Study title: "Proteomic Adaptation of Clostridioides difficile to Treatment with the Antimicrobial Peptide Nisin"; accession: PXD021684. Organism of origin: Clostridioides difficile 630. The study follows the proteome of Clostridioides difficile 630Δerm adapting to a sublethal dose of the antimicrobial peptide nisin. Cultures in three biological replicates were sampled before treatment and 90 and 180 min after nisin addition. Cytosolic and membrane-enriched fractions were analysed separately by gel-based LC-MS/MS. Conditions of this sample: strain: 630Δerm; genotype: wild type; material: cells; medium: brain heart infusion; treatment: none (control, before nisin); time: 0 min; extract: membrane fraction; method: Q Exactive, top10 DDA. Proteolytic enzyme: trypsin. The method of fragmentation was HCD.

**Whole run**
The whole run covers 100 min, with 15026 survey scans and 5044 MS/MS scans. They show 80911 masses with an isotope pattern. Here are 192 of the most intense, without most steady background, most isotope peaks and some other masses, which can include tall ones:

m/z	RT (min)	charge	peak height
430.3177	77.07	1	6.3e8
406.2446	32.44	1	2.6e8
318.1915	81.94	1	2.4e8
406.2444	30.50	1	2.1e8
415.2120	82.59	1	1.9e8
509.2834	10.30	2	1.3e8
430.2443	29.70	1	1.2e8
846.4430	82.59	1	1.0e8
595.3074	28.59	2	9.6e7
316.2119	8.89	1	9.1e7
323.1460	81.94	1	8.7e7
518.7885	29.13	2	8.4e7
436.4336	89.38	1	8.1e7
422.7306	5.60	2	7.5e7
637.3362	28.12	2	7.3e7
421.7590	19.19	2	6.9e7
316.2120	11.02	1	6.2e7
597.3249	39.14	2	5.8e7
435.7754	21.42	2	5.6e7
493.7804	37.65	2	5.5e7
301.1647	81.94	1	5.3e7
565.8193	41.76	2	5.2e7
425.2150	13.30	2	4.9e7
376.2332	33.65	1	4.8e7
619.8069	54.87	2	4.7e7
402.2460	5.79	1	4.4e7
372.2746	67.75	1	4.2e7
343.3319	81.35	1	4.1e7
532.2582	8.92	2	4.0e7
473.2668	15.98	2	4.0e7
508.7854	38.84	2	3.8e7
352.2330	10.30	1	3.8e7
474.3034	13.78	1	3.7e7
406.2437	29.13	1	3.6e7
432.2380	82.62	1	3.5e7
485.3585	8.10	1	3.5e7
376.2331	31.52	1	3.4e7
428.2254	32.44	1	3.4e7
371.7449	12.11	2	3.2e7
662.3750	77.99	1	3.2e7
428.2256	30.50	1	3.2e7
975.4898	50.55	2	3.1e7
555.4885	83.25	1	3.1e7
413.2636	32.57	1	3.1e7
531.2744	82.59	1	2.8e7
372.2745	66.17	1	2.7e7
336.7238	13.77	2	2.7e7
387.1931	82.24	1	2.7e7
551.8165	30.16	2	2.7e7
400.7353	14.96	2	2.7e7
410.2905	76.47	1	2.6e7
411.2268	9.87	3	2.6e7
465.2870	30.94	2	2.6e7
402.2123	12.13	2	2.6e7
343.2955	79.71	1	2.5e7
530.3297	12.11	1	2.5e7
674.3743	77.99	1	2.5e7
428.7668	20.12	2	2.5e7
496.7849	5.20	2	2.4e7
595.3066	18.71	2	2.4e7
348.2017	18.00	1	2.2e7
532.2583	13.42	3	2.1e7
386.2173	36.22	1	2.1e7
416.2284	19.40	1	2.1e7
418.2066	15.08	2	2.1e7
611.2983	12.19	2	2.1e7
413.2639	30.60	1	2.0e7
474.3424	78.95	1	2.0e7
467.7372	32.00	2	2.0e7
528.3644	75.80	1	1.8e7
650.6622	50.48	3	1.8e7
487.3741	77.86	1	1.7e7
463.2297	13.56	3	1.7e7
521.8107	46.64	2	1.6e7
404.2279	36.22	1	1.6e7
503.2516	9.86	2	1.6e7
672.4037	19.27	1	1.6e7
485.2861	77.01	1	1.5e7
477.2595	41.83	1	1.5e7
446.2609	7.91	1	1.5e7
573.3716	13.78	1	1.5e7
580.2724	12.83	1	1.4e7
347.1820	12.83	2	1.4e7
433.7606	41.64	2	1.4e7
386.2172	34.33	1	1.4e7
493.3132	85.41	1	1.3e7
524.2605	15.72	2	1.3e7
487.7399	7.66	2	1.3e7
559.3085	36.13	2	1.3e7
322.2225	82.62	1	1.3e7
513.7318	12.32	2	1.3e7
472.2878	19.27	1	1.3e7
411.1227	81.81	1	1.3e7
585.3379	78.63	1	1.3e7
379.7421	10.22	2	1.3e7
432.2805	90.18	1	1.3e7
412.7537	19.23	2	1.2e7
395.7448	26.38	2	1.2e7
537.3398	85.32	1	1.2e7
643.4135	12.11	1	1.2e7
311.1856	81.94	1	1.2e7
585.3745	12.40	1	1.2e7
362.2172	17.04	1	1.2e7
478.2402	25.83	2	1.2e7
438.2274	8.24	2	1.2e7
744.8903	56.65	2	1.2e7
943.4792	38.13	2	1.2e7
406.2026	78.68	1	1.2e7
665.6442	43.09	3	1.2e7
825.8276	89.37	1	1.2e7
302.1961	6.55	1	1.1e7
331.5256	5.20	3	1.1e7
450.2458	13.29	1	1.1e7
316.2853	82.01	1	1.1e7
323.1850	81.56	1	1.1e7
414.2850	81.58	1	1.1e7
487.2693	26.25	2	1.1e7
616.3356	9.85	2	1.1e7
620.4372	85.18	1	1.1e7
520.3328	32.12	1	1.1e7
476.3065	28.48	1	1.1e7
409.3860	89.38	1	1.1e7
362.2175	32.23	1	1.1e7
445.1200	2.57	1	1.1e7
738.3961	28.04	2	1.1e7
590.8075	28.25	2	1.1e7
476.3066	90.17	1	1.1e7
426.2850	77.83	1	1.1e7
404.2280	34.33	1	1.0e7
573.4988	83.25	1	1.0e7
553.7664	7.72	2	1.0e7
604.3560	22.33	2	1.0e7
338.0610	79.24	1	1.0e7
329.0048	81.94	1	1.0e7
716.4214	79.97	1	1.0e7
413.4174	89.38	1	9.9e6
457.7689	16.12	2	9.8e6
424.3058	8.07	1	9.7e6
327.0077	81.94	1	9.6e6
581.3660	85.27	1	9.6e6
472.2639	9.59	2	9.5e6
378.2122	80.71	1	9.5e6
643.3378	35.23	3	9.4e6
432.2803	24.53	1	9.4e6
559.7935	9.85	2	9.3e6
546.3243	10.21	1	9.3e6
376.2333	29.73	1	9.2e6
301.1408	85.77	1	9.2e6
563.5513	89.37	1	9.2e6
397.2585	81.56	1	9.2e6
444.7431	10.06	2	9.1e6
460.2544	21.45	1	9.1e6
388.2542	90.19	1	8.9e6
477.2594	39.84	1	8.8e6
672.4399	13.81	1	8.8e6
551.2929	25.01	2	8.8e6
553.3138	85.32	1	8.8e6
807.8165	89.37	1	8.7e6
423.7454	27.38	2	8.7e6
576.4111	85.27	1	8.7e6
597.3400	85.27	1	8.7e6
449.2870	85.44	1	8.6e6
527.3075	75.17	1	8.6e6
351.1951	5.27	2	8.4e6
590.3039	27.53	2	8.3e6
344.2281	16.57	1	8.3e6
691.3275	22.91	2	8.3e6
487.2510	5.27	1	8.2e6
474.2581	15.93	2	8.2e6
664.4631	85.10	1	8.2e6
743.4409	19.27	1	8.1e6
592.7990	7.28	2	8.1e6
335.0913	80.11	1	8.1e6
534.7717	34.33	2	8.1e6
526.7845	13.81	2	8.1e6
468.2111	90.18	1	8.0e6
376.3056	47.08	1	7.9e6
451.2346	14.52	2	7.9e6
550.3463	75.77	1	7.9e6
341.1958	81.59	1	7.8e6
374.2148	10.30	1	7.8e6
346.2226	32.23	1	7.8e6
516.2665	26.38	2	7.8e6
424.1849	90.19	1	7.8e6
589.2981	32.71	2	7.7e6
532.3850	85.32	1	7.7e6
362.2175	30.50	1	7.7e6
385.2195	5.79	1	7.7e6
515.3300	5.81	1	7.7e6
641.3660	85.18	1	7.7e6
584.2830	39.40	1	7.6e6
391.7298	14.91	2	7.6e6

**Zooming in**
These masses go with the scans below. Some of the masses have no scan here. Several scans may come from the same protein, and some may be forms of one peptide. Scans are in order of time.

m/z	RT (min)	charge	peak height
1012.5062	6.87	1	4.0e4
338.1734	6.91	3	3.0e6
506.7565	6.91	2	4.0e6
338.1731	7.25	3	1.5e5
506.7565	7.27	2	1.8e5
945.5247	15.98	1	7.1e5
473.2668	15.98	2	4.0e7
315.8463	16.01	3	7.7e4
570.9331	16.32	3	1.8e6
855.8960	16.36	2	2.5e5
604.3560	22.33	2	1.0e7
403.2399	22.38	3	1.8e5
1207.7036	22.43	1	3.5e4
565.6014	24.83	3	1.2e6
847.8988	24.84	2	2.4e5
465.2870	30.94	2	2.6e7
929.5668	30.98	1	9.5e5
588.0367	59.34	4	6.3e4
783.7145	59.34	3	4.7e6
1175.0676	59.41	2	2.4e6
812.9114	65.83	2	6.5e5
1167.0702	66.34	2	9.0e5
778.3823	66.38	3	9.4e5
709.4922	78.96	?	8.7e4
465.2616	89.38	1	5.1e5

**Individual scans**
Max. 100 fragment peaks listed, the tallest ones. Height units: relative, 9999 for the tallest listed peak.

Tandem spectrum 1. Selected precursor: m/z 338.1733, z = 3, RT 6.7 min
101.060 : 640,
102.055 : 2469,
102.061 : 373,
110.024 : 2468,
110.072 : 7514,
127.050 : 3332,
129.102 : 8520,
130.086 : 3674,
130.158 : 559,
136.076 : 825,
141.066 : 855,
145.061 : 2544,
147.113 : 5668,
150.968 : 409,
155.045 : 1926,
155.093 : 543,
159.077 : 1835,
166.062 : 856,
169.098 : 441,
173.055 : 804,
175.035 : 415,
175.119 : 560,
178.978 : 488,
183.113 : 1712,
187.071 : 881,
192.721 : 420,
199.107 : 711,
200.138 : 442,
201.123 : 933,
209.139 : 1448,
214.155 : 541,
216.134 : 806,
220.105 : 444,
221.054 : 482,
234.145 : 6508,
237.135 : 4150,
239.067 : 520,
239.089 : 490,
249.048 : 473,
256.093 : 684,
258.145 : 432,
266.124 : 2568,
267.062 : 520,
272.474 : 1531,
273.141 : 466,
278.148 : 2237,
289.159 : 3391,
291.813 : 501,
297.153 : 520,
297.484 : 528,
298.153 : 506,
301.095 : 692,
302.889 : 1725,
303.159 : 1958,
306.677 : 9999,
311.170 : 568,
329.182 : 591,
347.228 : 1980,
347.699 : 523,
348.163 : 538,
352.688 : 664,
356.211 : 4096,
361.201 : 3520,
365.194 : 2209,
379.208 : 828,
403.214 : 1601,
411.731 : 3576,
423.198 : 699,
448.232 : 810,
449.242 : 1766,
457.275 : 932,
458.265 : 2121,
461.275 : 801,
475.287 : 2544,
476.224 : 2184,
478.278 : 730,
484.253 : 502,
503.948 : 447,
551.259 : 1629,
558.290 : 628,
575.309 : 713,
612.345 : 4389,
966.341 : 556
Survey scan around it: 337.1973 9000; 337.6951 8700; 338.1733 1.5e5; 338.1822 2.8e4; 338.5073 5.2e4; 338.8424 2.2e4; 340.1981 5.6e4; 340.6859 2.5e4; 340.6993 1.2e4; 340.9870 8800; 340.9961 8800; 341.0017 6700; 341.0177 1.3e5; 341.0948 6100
Top hit: DGEVHQISK (secure)
Protein: P-type Ca(2+) transporter (CD630_16370, Q186J2)
Marked peaks:
306.677	y5++
129.102	y1-H2O
110.072	Imm-H
234.145	y2
147.113	y1
612.345	y5
237.135	int VH
356.211	y6++
130.086	y1-NH3
411.731	y7-H2O++
266.124	int HQ
145.061	a2
475.287	y4
102.055	Imm-E
365.194	int VHQ
458.265	y4-NH3
347.228	y3
155.045	b2-H2O
159.077	int GE-CO
449.242	y8++
183.113	int IS-H2O
209.139	int VH-CO
201.123	int IS
457.275	y4-H2O
187.071	int GE
379.208	int HQI
216.134	y2-H2O
173.055	b2
478.278	int VHQI
423.198	int GEVH
329.182	int QIS
311.170	int QIS-H2O
347.699	y6-NH3++

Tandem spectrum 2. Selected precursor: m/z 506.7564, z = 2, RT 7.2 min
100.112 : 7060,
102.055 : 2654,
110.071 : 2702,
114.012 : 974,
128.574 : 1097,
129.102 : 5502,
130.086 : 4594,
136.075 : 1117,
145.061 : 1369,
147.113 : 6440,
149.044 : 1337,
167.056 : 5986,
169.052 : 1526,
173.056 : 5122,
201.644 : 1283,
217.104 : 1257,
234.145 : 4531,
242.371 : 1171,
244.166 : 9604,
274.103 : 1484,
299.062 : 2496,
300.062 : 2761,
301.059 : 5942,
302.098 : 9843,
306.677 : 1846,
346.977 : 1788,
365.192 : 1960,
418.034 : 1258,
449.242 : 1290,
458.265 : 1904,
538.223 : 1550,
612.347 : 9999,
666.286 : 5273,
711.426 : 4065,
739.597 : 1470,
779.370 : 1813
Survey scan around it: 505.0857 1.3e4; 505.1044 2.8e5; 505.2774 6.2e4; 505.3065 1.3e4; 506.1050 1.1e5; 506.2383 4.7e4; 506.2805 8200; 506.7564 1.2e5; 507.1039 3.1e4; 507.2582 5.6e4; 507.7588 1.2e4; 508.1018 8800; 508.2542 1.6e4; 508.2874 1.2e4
Same neutral mass as scan 1, in a different charge state. The peaks in common include scan 1's b2, y1, y2, y5, y5++ and y8++.
Top hit: DGEVHQISK (secure)
Protein: P-type Ca(2+) transporter (CD630_16370, Q186J2)
Marked peaks:
612.347	y5
302.098	b3
147.113	y1
129.102	y1-H2O
666.286	b6
173.056	b2
130.086	y1-NH3
234.145	y2
110.071	Imm-H
102.055	Imm-E
365.192	int VHQ
458.265	y4-NH3
306.677	y5++
779.370	b7
538.223	b5
274.103	a3
145.061	a2
449.242	y8++

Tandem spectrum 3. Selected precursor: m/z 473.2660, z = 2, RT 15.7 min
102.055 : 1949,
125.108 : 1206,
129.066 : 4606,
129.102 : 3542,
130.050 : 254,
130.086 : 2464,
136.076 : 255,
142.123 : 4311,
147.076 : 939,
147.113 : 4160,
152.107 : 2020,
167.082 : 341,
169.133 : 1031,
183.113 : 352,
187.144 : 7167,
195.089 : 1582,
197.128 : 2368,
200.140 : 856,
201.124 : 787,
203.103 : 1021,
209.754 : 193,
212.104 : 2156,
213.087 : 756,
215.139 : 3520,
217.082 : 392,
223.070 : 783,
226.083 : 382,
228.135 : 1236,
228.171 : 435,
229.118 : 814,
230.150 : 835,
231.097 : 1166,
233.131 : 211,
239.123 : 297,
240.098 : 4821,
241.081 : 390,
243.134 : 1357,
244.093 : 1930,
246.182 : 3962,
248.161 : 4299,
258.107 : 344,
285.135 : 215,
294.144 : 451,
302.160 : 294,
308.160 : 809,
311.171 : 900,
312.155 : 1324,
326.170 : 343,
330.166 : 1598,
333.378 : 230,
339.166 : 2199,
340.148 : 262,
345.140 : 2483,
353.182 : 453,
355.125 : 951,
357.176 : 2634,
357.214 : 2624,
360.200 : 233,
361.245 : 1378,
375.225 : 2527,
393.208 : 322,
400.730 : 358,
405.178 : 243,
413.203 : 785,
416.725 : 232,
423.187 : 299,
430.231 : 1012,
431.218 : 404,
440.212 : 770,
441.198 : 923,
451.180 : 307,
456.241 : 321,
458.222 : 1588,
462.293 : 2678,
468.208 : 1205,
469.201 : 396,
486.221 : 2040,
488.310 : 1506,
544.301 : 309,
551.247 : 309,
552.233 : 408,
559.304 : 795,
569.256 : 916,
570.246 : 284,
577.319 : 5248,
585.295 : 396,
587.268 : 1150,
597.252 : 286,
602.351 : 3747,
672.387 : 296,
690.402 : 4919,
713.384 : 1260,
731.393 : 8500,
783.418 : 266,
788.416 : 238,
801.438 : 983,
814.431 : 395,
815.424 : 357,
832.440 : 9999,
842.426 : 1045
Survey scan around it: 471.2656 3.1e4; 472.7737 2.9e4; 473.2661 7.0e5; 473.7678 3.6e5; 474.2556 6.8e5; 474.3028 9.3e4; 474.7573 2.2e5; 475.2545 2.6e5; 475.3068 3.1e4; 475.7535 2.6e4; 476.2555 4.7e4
Top hit: LTENIEVK (secure)
Protein: P-type Ca(2+) transporter (CD630_16370, Q186J2)
Marked peaks:
832.440	y7
731.393	y6
187.144	a2
147.113	y1
246.182	y2
602.351	y5
129.102	y1-H2O
215.139	b2
357.176	int ENI
357.214	y3-H2O
375.225	y3
345.140	int TEN
130.086	y1-NH3
197.128	b2-H2O
339.166	int ENI-H2O
486.221	int ENIE
102.055	Imm-E
458.222	b4
488.310	y4
713.384	y6-H2O
430.231	a4
441.198	b4-NH3
440.212	b4-H2O
228.171	y2-H2O
814.431	y7-H2O
326.170	b3-H2O
416.725	y7++

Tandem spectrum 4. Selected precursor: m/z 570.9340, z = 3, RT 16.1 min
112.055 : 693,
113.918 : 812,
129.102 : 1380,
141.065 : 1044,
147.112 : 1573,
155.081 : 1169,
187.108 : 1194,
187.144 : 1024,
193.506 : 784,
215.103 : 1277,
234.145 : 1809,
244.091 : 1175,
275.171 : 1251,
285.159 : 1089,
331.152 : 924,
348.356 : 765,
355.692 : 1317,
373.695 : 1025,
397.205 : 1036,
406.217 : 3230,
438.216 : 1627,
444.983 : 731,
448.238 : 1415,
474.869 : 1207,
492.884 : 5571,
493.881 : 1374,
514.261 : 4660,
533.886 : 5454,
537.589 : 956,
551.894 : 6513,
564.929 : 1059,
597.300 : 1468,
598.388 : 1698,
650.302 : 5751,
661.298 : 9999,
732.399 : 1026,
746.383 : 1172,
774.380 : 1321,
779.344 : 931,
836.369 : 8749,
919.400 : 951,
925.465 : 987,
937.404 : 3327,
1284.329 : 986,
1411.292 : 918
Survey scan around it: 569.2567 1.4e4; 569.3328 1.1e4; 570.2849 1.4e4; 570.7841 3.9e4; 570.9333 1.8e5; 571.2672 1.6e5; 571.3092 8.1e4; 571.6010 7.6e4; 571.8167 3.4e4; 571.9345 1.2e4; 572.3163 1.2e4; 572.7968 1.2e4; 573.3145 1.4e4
Top hit: IREDM[Oxidation]LTGESDDVSK (secure)
Protein: P-type Ca(2+) transporter (CD630_16370, Q186J2)
Marked peaks:
661.298	b5
836.369	y8
650.302	y6
514.261	b4
937.404	y9
234.145	y2
438.216	b7++
147.112	y1
597.300	b5-CH4SO
448.238	y4
129.102	y1-H2O
774.380	b6
215.103	int DV
187.108	int VS
746.383	a6
564.929	p-H2O+++
919.400	y9-H2O
779.344	y7
331.152	b5++

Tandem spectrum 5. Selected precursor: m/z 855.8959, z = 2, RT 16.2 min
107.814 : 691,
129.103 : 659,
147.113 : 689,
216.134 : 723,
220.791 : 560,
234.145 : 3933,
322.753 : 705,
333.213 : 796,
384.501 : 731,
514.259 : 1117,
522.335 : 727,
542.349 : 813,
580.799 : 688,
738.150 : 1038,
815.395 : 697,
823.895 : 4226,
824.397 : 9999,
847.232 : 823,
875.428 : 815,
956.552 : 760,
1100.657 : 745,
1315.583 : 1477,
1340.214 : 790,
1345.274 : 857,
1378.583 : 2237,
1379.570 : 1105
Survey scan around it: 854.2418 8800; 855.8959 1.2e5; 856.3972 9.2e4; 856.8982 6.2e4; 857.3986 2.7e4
The same neutral mass as scan 4, at another charge and at about the same time. Recurring here: scan 4's b4, y1 and y2.
Top hit: IREDM[Oxidation]LTGESDDVSK (probable)
Protein: P-type Ca(2+) transporter (CD630_16370, Q186J2)
Marked peaks:
823.895	p-CH4SO++
234.145	y2
1378.583	b12
514.259	b4
875.428	b7
333.213	y3
216.134	y2-H2O
147.113	y1
129.103	y1-H2O

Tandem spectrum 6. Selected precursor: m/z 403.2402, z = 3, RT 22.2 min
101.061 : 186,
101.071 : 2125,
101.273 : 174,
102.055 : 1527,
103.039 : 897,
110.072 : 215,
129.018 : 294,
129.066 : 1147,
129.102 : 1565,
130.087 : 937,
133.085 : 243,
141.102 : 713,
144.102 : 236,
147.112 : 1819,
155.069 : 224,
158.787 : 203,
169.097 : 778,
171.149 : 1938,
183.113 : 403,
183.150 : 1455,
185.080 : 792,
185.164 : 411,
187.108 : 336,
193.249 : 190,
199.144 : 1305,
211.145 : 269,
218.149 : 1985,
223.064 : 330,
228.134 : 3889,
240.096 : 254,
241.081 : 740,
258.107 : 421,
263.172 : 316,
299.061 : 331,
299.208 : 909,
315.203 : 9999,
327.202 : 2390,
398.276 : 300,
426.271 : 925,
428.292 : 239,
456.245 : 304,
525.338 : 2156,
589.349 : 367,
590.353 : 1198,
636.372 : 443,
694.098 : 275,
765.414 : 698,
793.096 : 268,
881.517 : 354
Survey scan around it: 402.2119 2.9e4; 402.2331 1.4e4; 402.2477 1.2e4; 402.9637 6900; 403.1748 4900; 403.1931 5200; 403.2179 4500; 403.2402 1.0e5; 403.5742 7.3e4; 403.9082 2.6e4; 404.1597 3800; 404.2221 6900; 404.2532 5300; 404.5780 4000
Top hit: GAVVVQEPIPAK (secure)
Protein: P-type Ca(2+) transporter (CD630_16370, Q186J2)
Marked peaks:
315.203	y3
228.134	b3
327.202	b4
525.338	y5
101.071	a2
218.149	y2
171.149	int VV-CO
147.112	y1
129.102	y1-H2O
102.055	Imm-E
183.150	int PI-CO
199.144	int VV
129.066	b2
130.087	y1-NH3
426.271	b5
299.208	a4
169.097	int PA
141.102	int PA-CO
765.414	y7-NH3
636.372	y6-H2O
258.107	int QE
881.517	y8
263.172	y5++
456.245	int VVQE
398.276	a5
211.145	int PI
240.096	int QE-H2O
428.292	y4

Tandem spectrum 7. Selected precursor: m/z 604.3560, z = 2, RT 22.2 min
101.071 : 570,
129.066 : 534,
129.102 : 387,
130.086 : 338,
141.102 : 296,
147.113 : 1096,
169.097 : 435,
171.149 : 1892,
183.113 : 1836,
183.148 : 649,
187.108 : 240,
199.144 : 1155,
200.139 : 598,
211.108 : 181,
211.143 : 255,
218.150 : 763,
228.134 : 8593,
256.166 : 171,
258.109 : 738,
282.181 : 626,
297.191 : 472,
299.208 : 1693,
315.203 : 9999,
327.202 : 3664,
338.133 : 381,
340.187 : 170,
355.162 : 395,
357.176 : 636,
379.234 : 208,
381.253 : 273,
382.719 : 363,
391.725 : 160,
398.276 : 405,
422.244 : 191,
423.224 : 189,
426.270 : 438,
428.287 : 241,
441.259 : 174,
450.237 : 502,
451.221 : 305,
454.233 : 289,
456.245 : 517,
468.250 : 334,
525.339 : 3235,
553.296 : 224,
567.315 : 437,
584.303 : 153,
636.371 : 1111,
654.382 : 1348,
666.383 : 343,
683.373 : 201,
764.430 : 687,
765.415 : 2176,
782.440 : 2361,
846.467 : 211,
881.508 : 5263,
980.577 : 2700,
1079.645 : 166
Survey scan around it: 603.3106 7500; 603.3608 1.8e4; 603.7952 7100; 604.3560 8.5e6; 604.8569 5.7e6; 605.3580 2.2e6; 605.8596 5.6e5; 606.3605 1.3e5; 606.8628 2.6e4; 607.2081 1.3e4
The same neutral mass as scan 6, at another charge and at about the same time. The peaks in common include scan 6's b4, b5, y1, y2, y3, y4, y5 and y8.
Top hit: GAVVVQEPIPAK (secure)
Protein: P-type Ca(2+) transporter (CD630_16370, Q186J2)
Marked peaks:
315.203	y3
228.134	b3
881.508	y8
327.202	b4
525.339	y5
980.577	y9
782.440	y7
765.415	y7-NH3
171.149	int VV-CO
299.208	a4
654.382	y6
199.144	int VV
636.371	y6-H2O
147.113	y1
218.150	y2
258.109	int QE
764.430	y7-H2O
183.148	int PI-CO
357.176	int VQE
282.181	int IPA
200.139	a3
101.071	a2
129.066	b2
456.245	int VVQE
297.191	y3-H2O
426.270	b5
169.097	int PA
398.276	a5
355.162	int QEP
129.102	y1-H2O
382.719	y7-H2O++
130.086	y1-NH3
141.102	int PA-CO
454.233	int VQEP
211.143	int PI
428.287	y4
379.234	int PIPA
683.373	b7
441.259	y8++
340.187	int EPI
1079.645	y10
391.725	y7++

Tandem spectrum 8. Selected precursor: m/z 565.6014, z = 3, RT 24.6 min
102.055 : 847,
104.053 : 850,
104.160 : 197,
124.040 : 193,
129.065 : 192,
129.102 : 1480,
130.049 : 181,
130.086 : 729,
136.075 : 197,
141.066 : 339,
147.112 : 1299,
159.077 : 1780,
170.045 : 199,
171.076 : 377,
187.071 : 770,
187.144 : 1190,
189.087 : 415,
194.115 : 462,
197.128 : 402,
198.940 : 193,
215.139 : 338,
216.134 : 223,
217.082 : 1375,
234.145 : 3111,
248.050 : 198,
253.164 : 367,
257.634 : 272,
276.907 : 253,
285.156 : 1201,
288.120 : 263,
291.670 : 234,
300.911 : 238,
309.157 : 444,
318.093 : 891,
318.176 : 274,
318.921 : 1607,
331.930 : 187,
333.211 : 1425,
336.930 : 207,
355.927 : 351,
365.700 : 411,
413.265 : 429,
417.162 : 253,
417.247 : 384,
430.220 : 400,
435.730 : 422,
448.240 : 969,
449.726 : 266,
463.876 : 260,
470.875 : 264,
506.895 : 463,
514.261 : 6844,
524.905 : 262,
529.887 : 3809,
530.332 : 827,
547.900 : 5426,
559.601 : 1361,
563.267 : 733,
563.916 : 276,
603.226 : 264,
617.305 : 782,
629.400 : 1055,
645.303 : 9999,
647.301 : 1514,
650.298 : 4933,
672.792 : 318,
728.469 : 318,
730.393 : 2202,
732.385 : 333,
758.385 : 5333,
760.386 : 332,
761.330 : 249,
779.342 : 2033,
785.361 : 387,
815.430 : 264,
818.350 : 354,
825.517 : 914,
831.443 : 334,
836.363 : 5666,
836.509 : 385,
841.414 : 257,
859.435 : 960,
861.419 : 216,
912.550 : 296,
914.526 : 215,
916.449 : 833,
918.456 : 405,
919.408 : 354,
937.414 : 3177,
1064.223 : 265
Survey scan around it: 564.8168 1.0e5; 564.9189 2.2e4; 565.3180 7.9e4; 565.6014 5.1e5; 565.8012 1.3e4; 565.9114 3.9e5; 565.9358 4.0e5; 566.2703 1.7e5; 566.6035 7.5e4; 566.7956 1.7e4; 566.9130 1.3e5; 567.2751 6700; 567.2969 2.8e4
Relative to scan 5, the neutral mass is about 15.99 Da lighter. The peaks in common include scan 5's b4, y1, y2 and y3. Shifted by that mass: scan 5's b7 to 859.435.
Top hit: IREDMLTGESDDVSK (secure)
Protein: P-type Ca(2+) transporter (CD630_16370, Q186J2)
Marked peaks:
645.303	b5
514.261	b4
836.363	y8
758.385	b6
650.298	y6
937.414	y9
234.145	y2
730.393	a6
779.342	y7
159.077	int TG
129.102	y1-H2O
333.211	y3
217.082	int ES
559.601	p-H2O+++
147.112	y1
187.144	int LT-CO
448.240	y4
859.435	b7
318.093	int SDD
104.053	Imm-M
102.055	Imm-E
916.449	b8
617.305	a5
187.071	int GE
563.267	y5
130.086	y1-NH3
189.087	int ES-CO
197.128	int LT-H2O
430.220	b7++
253.164	b2-NH3
919.408	y9-H2O
818.350	y8-H2O
141.066	int TG-H2O
215.139	int LT
831.443	a7
672.792	b12-H2O++
257.634	b4++
449.726	b8-H2O++
288.120	int TGE
417.162	int SDDV
761.330	y7-H2O
216.134	y2-H2O

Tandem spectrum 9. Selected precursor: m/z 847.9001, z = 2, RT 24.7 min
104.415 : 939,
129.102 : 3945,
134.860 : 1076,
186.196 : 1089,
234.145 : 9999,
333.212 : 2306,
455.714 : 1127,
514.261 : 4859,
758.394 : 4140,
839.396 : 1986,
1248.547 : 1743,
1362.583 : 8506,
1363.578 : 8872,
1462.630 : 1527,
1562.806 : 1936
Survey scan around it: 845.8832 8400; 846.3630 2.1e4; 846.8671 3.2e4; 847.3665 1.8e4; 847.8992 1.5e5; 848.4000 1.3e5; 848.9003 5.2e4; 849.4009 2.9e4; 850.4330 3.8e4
Same neutral mass as scan 8, in a different charge state and at about the same time. Shared peaks include that scan's b4, y2 and y3.
Top hit: IREDMLTGESDDVSK (probable)
Protein: P-type Ca(2+) transporter (CD630_16370, Q186J2)
Marked peaks:
234.145	y2
1363.578	b12 13C
1362.583	b12
514.261	b4
129.102	y1-H2O
333.212	y3

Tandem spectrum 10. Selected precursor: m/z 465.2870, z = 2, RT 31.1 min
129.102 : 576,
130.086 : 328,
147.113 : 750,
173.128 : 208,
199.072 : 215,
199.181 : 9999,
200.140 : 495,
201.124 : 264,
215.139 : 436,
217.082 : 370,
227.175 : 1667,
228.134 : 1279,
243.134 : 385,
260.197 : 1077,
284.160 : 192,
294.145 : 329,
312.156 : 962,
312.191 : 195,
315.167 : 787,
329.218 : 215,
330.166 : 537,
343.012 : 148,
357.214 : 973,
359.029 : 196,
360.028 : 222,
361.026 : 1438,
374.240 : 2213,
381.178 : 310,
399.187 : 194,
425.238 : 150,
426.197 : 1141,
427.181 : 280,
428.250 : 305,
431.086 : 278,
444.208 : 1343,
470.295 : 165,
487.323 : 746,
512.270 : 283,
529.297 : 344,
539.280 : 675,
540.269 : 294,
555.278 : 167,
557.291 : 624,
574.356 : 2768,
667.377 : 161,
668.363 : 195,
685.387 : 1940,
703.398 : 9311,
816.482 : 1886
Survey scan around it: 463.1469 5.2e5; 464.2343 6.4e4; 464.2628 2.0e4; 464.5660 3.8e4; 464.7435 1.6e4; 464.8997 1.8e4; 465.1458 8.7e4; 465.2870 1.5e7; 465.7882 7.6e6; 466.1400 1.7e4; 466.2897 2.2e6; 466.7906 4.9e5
Top hit: LIESINLK (secure)
Protein: P-type Ca(2+) transporter (CD630_16370, Q186J2)
Marked peaks:
199.181	a2
703.398	y6
574.356	y5
374.240	y3
685.387	y6-H2O
816.482	y7
227.175	b2
444.208	int ESIN
228.134	int IN
260.197	y2
357.214	y3-NH3
312.156	int IES-H2O
315.167	int SIN
147.113	y1
487.323	y4
129.102	y1-H2O
330.166	int IES
200.140	int IN-CO
215.139	int IE-CO
243.134	int IE
217.082	int ES
130.086	y1-NH3
428.250	int SINL
201.124	int SI
199.072	int ES-H2O
173.128	int SI-CO
470.295	y4-NH3
425.238	b4-H2O

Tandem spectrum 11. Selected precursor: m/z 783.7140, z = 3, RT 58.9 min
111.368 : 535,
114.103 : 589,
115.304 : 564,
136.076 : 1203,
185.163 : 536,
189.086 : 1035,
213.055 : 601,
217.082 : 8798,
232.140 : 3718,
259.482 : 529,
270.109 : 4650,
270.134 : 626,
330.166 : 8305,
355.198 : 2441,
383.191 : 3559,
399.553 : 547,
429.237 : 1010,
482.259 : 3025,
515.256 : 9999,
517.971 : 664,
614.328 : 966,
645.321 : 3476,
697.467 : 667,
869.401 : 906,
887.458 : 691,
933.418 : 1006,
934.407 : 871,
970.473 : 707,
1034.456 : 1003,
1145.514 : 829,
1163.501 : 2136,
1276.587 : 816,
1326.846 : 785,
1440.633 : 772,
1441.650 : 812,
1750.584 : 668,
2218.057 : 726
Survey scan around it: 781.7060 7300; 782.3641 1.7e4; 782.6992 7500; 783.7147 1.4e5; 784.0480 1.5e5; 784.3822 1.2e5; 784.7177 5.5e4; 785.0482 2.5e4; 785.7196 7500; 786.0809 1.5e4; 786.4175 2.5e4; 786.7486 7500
Top hit: SELVPGDIVYIETGDM[Oxidation]VPADGR (probable)
Protein: P-type Ca(2+) transporter (CD630_16370, Q186J2)
Marked peaks:
515.256	y5
217.082	b2
330.166	b3
270.109	int PGD
232.140	y2
383.191	int PGDI
645.321	int PGDIVY
482.259	int PGDIV
1163.501	y11
136.076	Imm-Y
189.086	a2
429.237	b4
933.418	y9
1034.456	y10
614.328	y6
1276.587	y12

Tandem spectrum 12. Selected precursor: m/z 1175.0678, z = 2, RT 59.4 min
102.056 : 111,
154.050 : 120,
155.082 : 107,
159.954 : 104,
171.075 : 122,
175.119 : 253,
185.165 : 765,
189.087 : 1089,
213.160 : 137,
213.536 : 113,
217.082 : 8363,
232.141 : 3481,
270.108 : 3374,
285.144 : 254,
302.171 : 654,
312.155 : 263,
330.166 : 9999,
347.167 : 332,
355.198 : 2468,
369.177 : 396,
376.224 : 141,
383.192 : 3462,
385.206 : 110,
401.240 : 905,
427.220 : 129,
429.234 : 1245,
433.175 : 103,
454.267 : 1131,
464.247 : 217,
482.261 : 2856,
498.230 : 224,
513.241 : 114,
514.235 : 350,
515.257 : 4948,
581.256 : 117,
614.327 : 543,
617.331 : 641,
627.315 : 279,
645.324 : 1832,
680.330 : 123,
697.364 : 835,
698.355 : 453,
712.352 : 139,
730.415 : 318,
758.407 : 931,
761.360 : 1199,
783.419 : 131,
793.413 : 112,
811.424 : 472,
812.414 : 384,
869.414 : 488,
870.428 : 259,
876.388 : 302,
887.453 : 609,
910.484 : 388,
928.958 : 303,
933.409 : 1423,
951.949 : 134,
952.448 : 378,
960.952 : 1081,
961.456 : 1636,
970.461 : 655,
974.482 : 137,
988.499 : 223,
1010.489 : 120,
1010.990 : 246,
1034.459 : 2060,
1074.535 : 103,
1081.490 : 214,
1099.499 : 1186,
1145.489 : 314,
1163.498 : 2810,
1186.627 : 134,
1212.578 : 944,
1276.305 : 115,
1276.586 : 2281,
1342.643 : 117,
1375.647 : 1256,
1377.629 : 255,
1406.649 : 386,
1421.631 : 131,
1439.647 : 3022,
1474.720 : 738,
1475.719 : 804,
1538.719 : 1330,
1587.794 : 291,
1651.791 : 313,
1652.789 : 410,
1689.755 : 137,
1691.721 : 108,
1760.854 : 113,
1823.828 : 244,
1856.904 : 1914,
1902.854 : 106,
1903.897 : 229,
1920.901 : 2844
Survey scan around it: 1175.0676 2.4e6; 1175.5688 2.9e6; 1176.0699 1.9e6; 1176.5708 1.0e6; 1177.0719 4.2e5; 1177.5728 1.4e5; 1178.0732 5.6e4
Same neutral mass as scan 11, in a different charge state. Shared peaks include scan 11's b4, y2, y5, y6, y9, y10, y11 and y12.
Top hit: SELVPGDIVYIETGDM[Oxidation]VPADGR (secure)
Protein: P-type Ca(2+) transporter (CD630_16370, Q186J2)
Marked peaks:
330.166	b3
217.082	b2
515.257	y5
232.141	y2
383.192	int PGDI
270.108	int PGD
1439.647	y13
482.261	int PGDIV
1920.901	y18
1163.498	y11
1276.586	y12
1034.459	y10
1856.904	y18-CH4SO
645.324	int PGDIVY
961.456	y18++ 13C
933.409	y9
1538.719	y14
1375.647	y13-CH4SO
429.234	b4
761.360	y7
1099.499	y11-CH4SO
189.087	a2
960.952	y18++
1212.578	y12-CH4SO
401.240	a4
697.364	y7-CH4SO
1475.719	y14-CH4SO 13C
185.165	int LV-CO
1474.720	y14-CH4SO
970.461	y10-CH4SO
302.171	a3
614.327	y6
869.414	y9-CH4SO
811.424	b8
1652.789	y15 13C
369.177	int VPGD
910.484	b9
952.448	y18-NH3++
347.167	y3
1145.489	y11-H2O
1651.791	y15
928.958	y18-CH4SO++
876.388	y8
1587.794	y15-CH4SO
312.155	b3-H2O
175.119	y1
1010.990	y19++ 13C
498.230	y5-NH3
376.224	int IVY
213.160	int LV
951.949	y18-H2O++
1186.627	b11
1421.631	y13-H2O
680.330	b7-H2O
1010.489	y19++
793.413	b8-H2O
102.056	Imm-E
385.206	int GDIV
155.082	int PG

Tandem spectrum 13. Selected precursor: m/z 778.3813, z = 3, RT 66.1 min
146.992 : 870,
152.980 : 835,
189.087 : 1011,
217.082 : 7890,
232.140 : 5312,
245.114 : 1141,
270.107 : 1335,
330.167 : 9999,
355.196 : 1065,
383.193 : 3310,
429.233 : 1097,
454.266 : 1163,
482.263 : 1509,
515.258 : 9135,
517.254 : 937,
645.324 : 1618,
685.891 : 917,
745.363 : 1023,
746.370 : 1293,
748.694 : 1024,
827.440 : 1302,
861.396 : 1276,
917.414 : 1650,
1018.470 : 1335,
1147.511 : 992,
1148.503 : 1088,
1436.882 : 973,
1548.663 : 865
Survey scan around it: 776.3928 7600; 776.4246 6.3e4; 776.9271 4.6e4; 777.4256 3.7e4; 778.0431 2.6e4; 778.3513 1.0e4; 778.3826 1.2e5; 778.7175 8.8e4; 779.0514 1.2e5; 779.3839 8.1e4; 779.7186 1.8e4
Relative to scan 11, the neutral mass is about 16.00 Da lighter. The peaks in common include scan 11's b2, b3, b4, y2 and y5. Moved by the same mass: scan 11's y9 to 917.414, y10 to 1018.470, y11 to 1147.511.
Top hit: SELVPGDIVYIETGDMVPADGR (probable)
Protein: P-type Ca(2+) transporter (CD630_16370, Q186J2)
Marked peaks:
330.167	b3
515.258	y5
217.082	b2
232.140	y2
383.193	int PGDI
917.414	y9
645.324	int PGDIVY
482.263	int PGDIV
270.107	int PGD
1018.470	y10
429.233	b4
745.363	y7
189.087	a2
1147.511	y11

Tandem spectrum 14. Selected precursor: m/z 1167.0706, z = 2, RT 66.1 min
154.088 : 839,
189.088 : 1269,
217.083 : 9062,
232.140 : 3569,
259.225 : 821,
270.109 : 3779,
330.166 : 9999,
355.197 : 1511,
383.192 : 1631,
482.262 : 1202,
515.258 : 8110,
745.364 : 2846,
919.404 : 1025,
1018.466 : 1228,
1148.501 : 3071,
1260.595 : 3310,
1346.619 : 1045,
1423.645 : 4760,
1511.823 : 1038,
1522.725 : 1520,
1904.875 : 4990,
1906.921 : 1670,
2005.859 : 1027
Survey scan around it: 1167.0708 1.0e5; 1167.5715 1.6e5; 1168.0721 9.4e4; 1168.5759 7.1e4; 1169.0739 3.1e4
The same neutral mass as scan 13, in a different charge state and at about the same time. The peaks in common include scan 13's b2, b3, y2, y5, y7 and y10.
Top hit: SELVPGDIVYIETGDMVPADGR (probable)
Protein: P-type Ca(2+) transporter (CD630_16370, Q186J2)
Marked peaks:
330.166	b3
217.083	b2
515.258	y5
1423.645	y13
270.109	int PGD
232.140	y2
1260.595	y12
745.364	y7
383.192	int PGDI
1522.725	y14
189.088	a2
1018.466	y10
482.262	int PGDIV

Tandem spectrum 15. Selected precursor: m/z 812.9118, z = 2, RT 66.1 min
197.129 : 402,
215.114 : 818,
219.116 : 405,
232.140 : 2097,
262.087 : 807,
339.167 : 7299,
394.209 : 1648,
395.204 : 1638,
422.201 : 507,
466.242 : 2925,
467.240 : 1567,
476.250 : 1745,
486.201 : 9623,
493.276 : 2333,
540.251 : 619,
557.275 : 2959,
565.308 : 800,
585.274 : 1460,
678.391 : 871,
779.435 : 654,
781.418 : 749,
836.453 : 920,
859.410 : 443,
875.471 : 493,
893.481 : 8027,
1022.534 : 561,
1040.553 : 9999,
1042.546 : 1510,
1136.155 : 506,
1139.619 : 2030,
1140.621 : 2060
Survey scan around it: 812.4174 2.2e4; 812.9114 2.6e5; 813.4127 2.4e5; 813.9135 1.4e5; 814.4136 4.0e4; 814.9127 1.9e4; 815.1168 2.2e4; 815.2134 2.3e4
Top hit: [Gln->pyro-Glu]-QINM[Oxidation]VFGGTLVAYGR (secure)
Protein: P-type Ca(2+) transporter (CD630_16370, Q186J2)
Marked peaks:
1040.553	y10
486.201	b4
893.481	y9
339.167	b3
557.275	a5
466.242	y4
232.140	y2
1140.621	y11 13C
1139.619	y11
395.204	y3
585.274	b5
836.453	y8
678.391	y6
215.114	y2-NH3
262.087	int NM[Oxidation]
565.308	y5
779.435	y7
1022.534	y10-H2O
422.201	b4-CH4SO
875.471	y9-H2O
197.129	a2

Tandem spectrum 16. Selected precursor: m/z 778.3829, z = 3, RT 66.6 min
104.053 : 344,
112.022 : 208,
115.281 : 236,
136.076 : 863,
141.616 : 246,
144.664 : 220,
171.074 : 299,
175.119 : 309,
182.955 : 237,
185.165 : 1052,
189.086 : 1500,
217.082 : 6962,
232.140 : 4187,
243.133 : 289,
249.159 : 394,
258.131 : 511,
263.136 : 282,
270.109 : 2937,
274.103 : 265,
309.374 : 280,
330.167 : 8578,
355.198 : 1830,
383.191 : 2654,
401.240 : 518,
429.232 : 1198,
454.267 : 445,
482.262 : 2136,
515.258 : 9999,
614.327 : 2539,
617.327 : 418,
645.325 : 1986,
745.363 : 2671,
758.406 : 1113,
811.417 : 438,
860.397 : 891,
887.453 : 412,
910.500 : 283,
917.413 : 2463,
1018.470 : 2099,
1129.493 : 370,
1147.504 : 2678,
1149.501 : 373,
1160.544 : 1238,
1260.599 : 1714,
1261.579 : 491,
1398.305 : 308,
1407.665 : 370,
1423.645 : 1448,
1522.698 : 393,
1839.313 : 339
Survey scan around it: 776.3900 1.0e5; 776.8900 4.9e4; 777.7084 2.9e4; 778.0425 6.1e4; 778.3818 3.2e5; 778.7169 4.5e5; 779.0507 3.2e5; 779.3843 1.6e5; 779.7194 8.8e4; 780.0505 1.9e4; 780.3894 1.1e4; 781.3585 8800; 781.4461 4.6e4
Same neutral mass as scan 14, in a different charge state and at about the same time. The peaks in common include that scan's b3, y2, y5, y7, y10, y12, y13 and y14.
Top hit: SELVPGDIVYIETGDMVPADGR (secure)
Protein: P-type Ca(2+) transporter (CD630_16370, Q186J2)
Marked peaks:
515.258	y5
330.167	b3
217.082	b2
232.140	y2
270.109	int PGD
1147.504	y11
745.363	y7
383.191	int PGDI
614.327	y6
917.413	y9
482.262	int PGDIV
1018.470	y10
645.325	int PGDIVY
1260.599	y12
189.086	a2
1423.645	y13
429.232	b4
860.397	y8
136.076	Imm-Y
401.240	a4
258.131	y5++
811.417	b8
1522.698	y14
1129.493	y11-H2O
104.053	Imm-M
175.119	y1
243.133	int EL
910.500	b9
274.103	int TGD

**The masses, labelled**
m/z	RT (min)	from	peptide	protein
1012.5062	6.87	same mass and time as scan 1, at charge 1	DGEVHQISK	P-type Ca(2+) transporter (Q186J2)
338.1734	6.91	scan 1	DGEVHQISK	P-type Ca(2+) transporter (Q186J2)
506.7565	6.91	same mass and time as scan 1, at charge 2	DGEVHQISK	P-type Ca(2+) transporter (Q186J2)
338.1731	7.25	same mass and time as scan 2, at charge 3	DGEVHQISK	P-type Ca(2+) transporter (Q186J2)
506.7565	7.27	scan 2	DGEVHQISK	P-type Ca(2+) transporter (Q186J2)
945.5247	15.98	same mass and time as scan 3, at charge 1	LTENIEVK	P-type Ca(2+) transporter (Q186J2)
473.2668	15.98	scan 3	LTENIEVK	P-type Ca(2+) transporter (Q186J2)
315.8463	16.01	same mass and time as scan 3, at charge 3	LTENIEVK	P-type Ca(2+) transporter (Q186J2)
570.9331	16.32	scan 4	IREDM[Oxidation]LTGESDDVSK	P-type Ca(2+) transporter (Q186J2)
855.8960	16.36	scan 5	IREDM[Oxidation]LTGESDDVSK	P-type Ca(2+) transporter (Q186J2)
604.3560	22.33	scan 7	GAVVVQEPIPAK	P-type Ca(2+) transporter (Q186J2)
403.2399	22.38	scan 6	GAVVVQEPIPAK	P-type Ca(2+) transporter (Q186J2)
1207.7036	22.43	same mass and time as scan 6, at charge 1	GAVVVQEPIPAK	P-type Ca(2+) transporter (Q186J2)
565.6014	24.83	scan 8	IREDMLTGESDDVSK	P-type Ca(2+) transporter (Q186J2)
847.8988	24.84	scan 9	IREDMLTGESDDVSK	P-type Ca(2+) transporter (Q186J2)
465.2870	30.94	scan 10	LIESINLK	P-type Ca(2+) transporter (Q186J2)
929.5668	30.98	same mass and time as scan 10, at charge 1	LIESINLK	P-type Ca(2+) transporter (Q186J2)
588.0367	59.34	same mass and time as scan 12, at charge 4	SELVPGDIVYIETGDM[Oxidation]VPADGR	P-type Ca(2+) transporter (Q186J2)
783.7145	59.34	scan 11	SELVPGDIVYIETGDM[Oxidation]VPADGR	P-type Ca(2+) transporter (Q186J2)
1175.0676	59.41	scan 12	SELVPGDIVYIETGDM[Oxidation]VPADGR	P-type Ca(2+) transporter (Q186J2)
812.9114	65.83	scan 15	[Gln->pyro-Glu]-QINM[Oxidation]VFGGTLVAYGR	P-type Ca(2+) transporter (Q186J2)
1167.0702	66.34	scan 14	SELVPGDIVYIETGDMVPADGR	P-type Ca(2+) transporter (Q186J2)
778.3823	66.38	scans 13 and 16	SELVPGDIVYIETGDMVPADGR	P-type Ca(2+) transporter (Q186J2)
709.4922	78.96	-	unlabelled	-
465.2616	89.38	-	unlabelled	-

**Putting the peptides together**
- Scans 1, 2, 3, 4, 5, 6, 7, 8, 9, 10, 11, 12, 13, 14, 15 and 16: 7 peptides of P-type Ca(2+) transporter (CD630_16370, Q186J2). These scans cover residues 117-124, 128-181 and 196-222 of its 919 residues.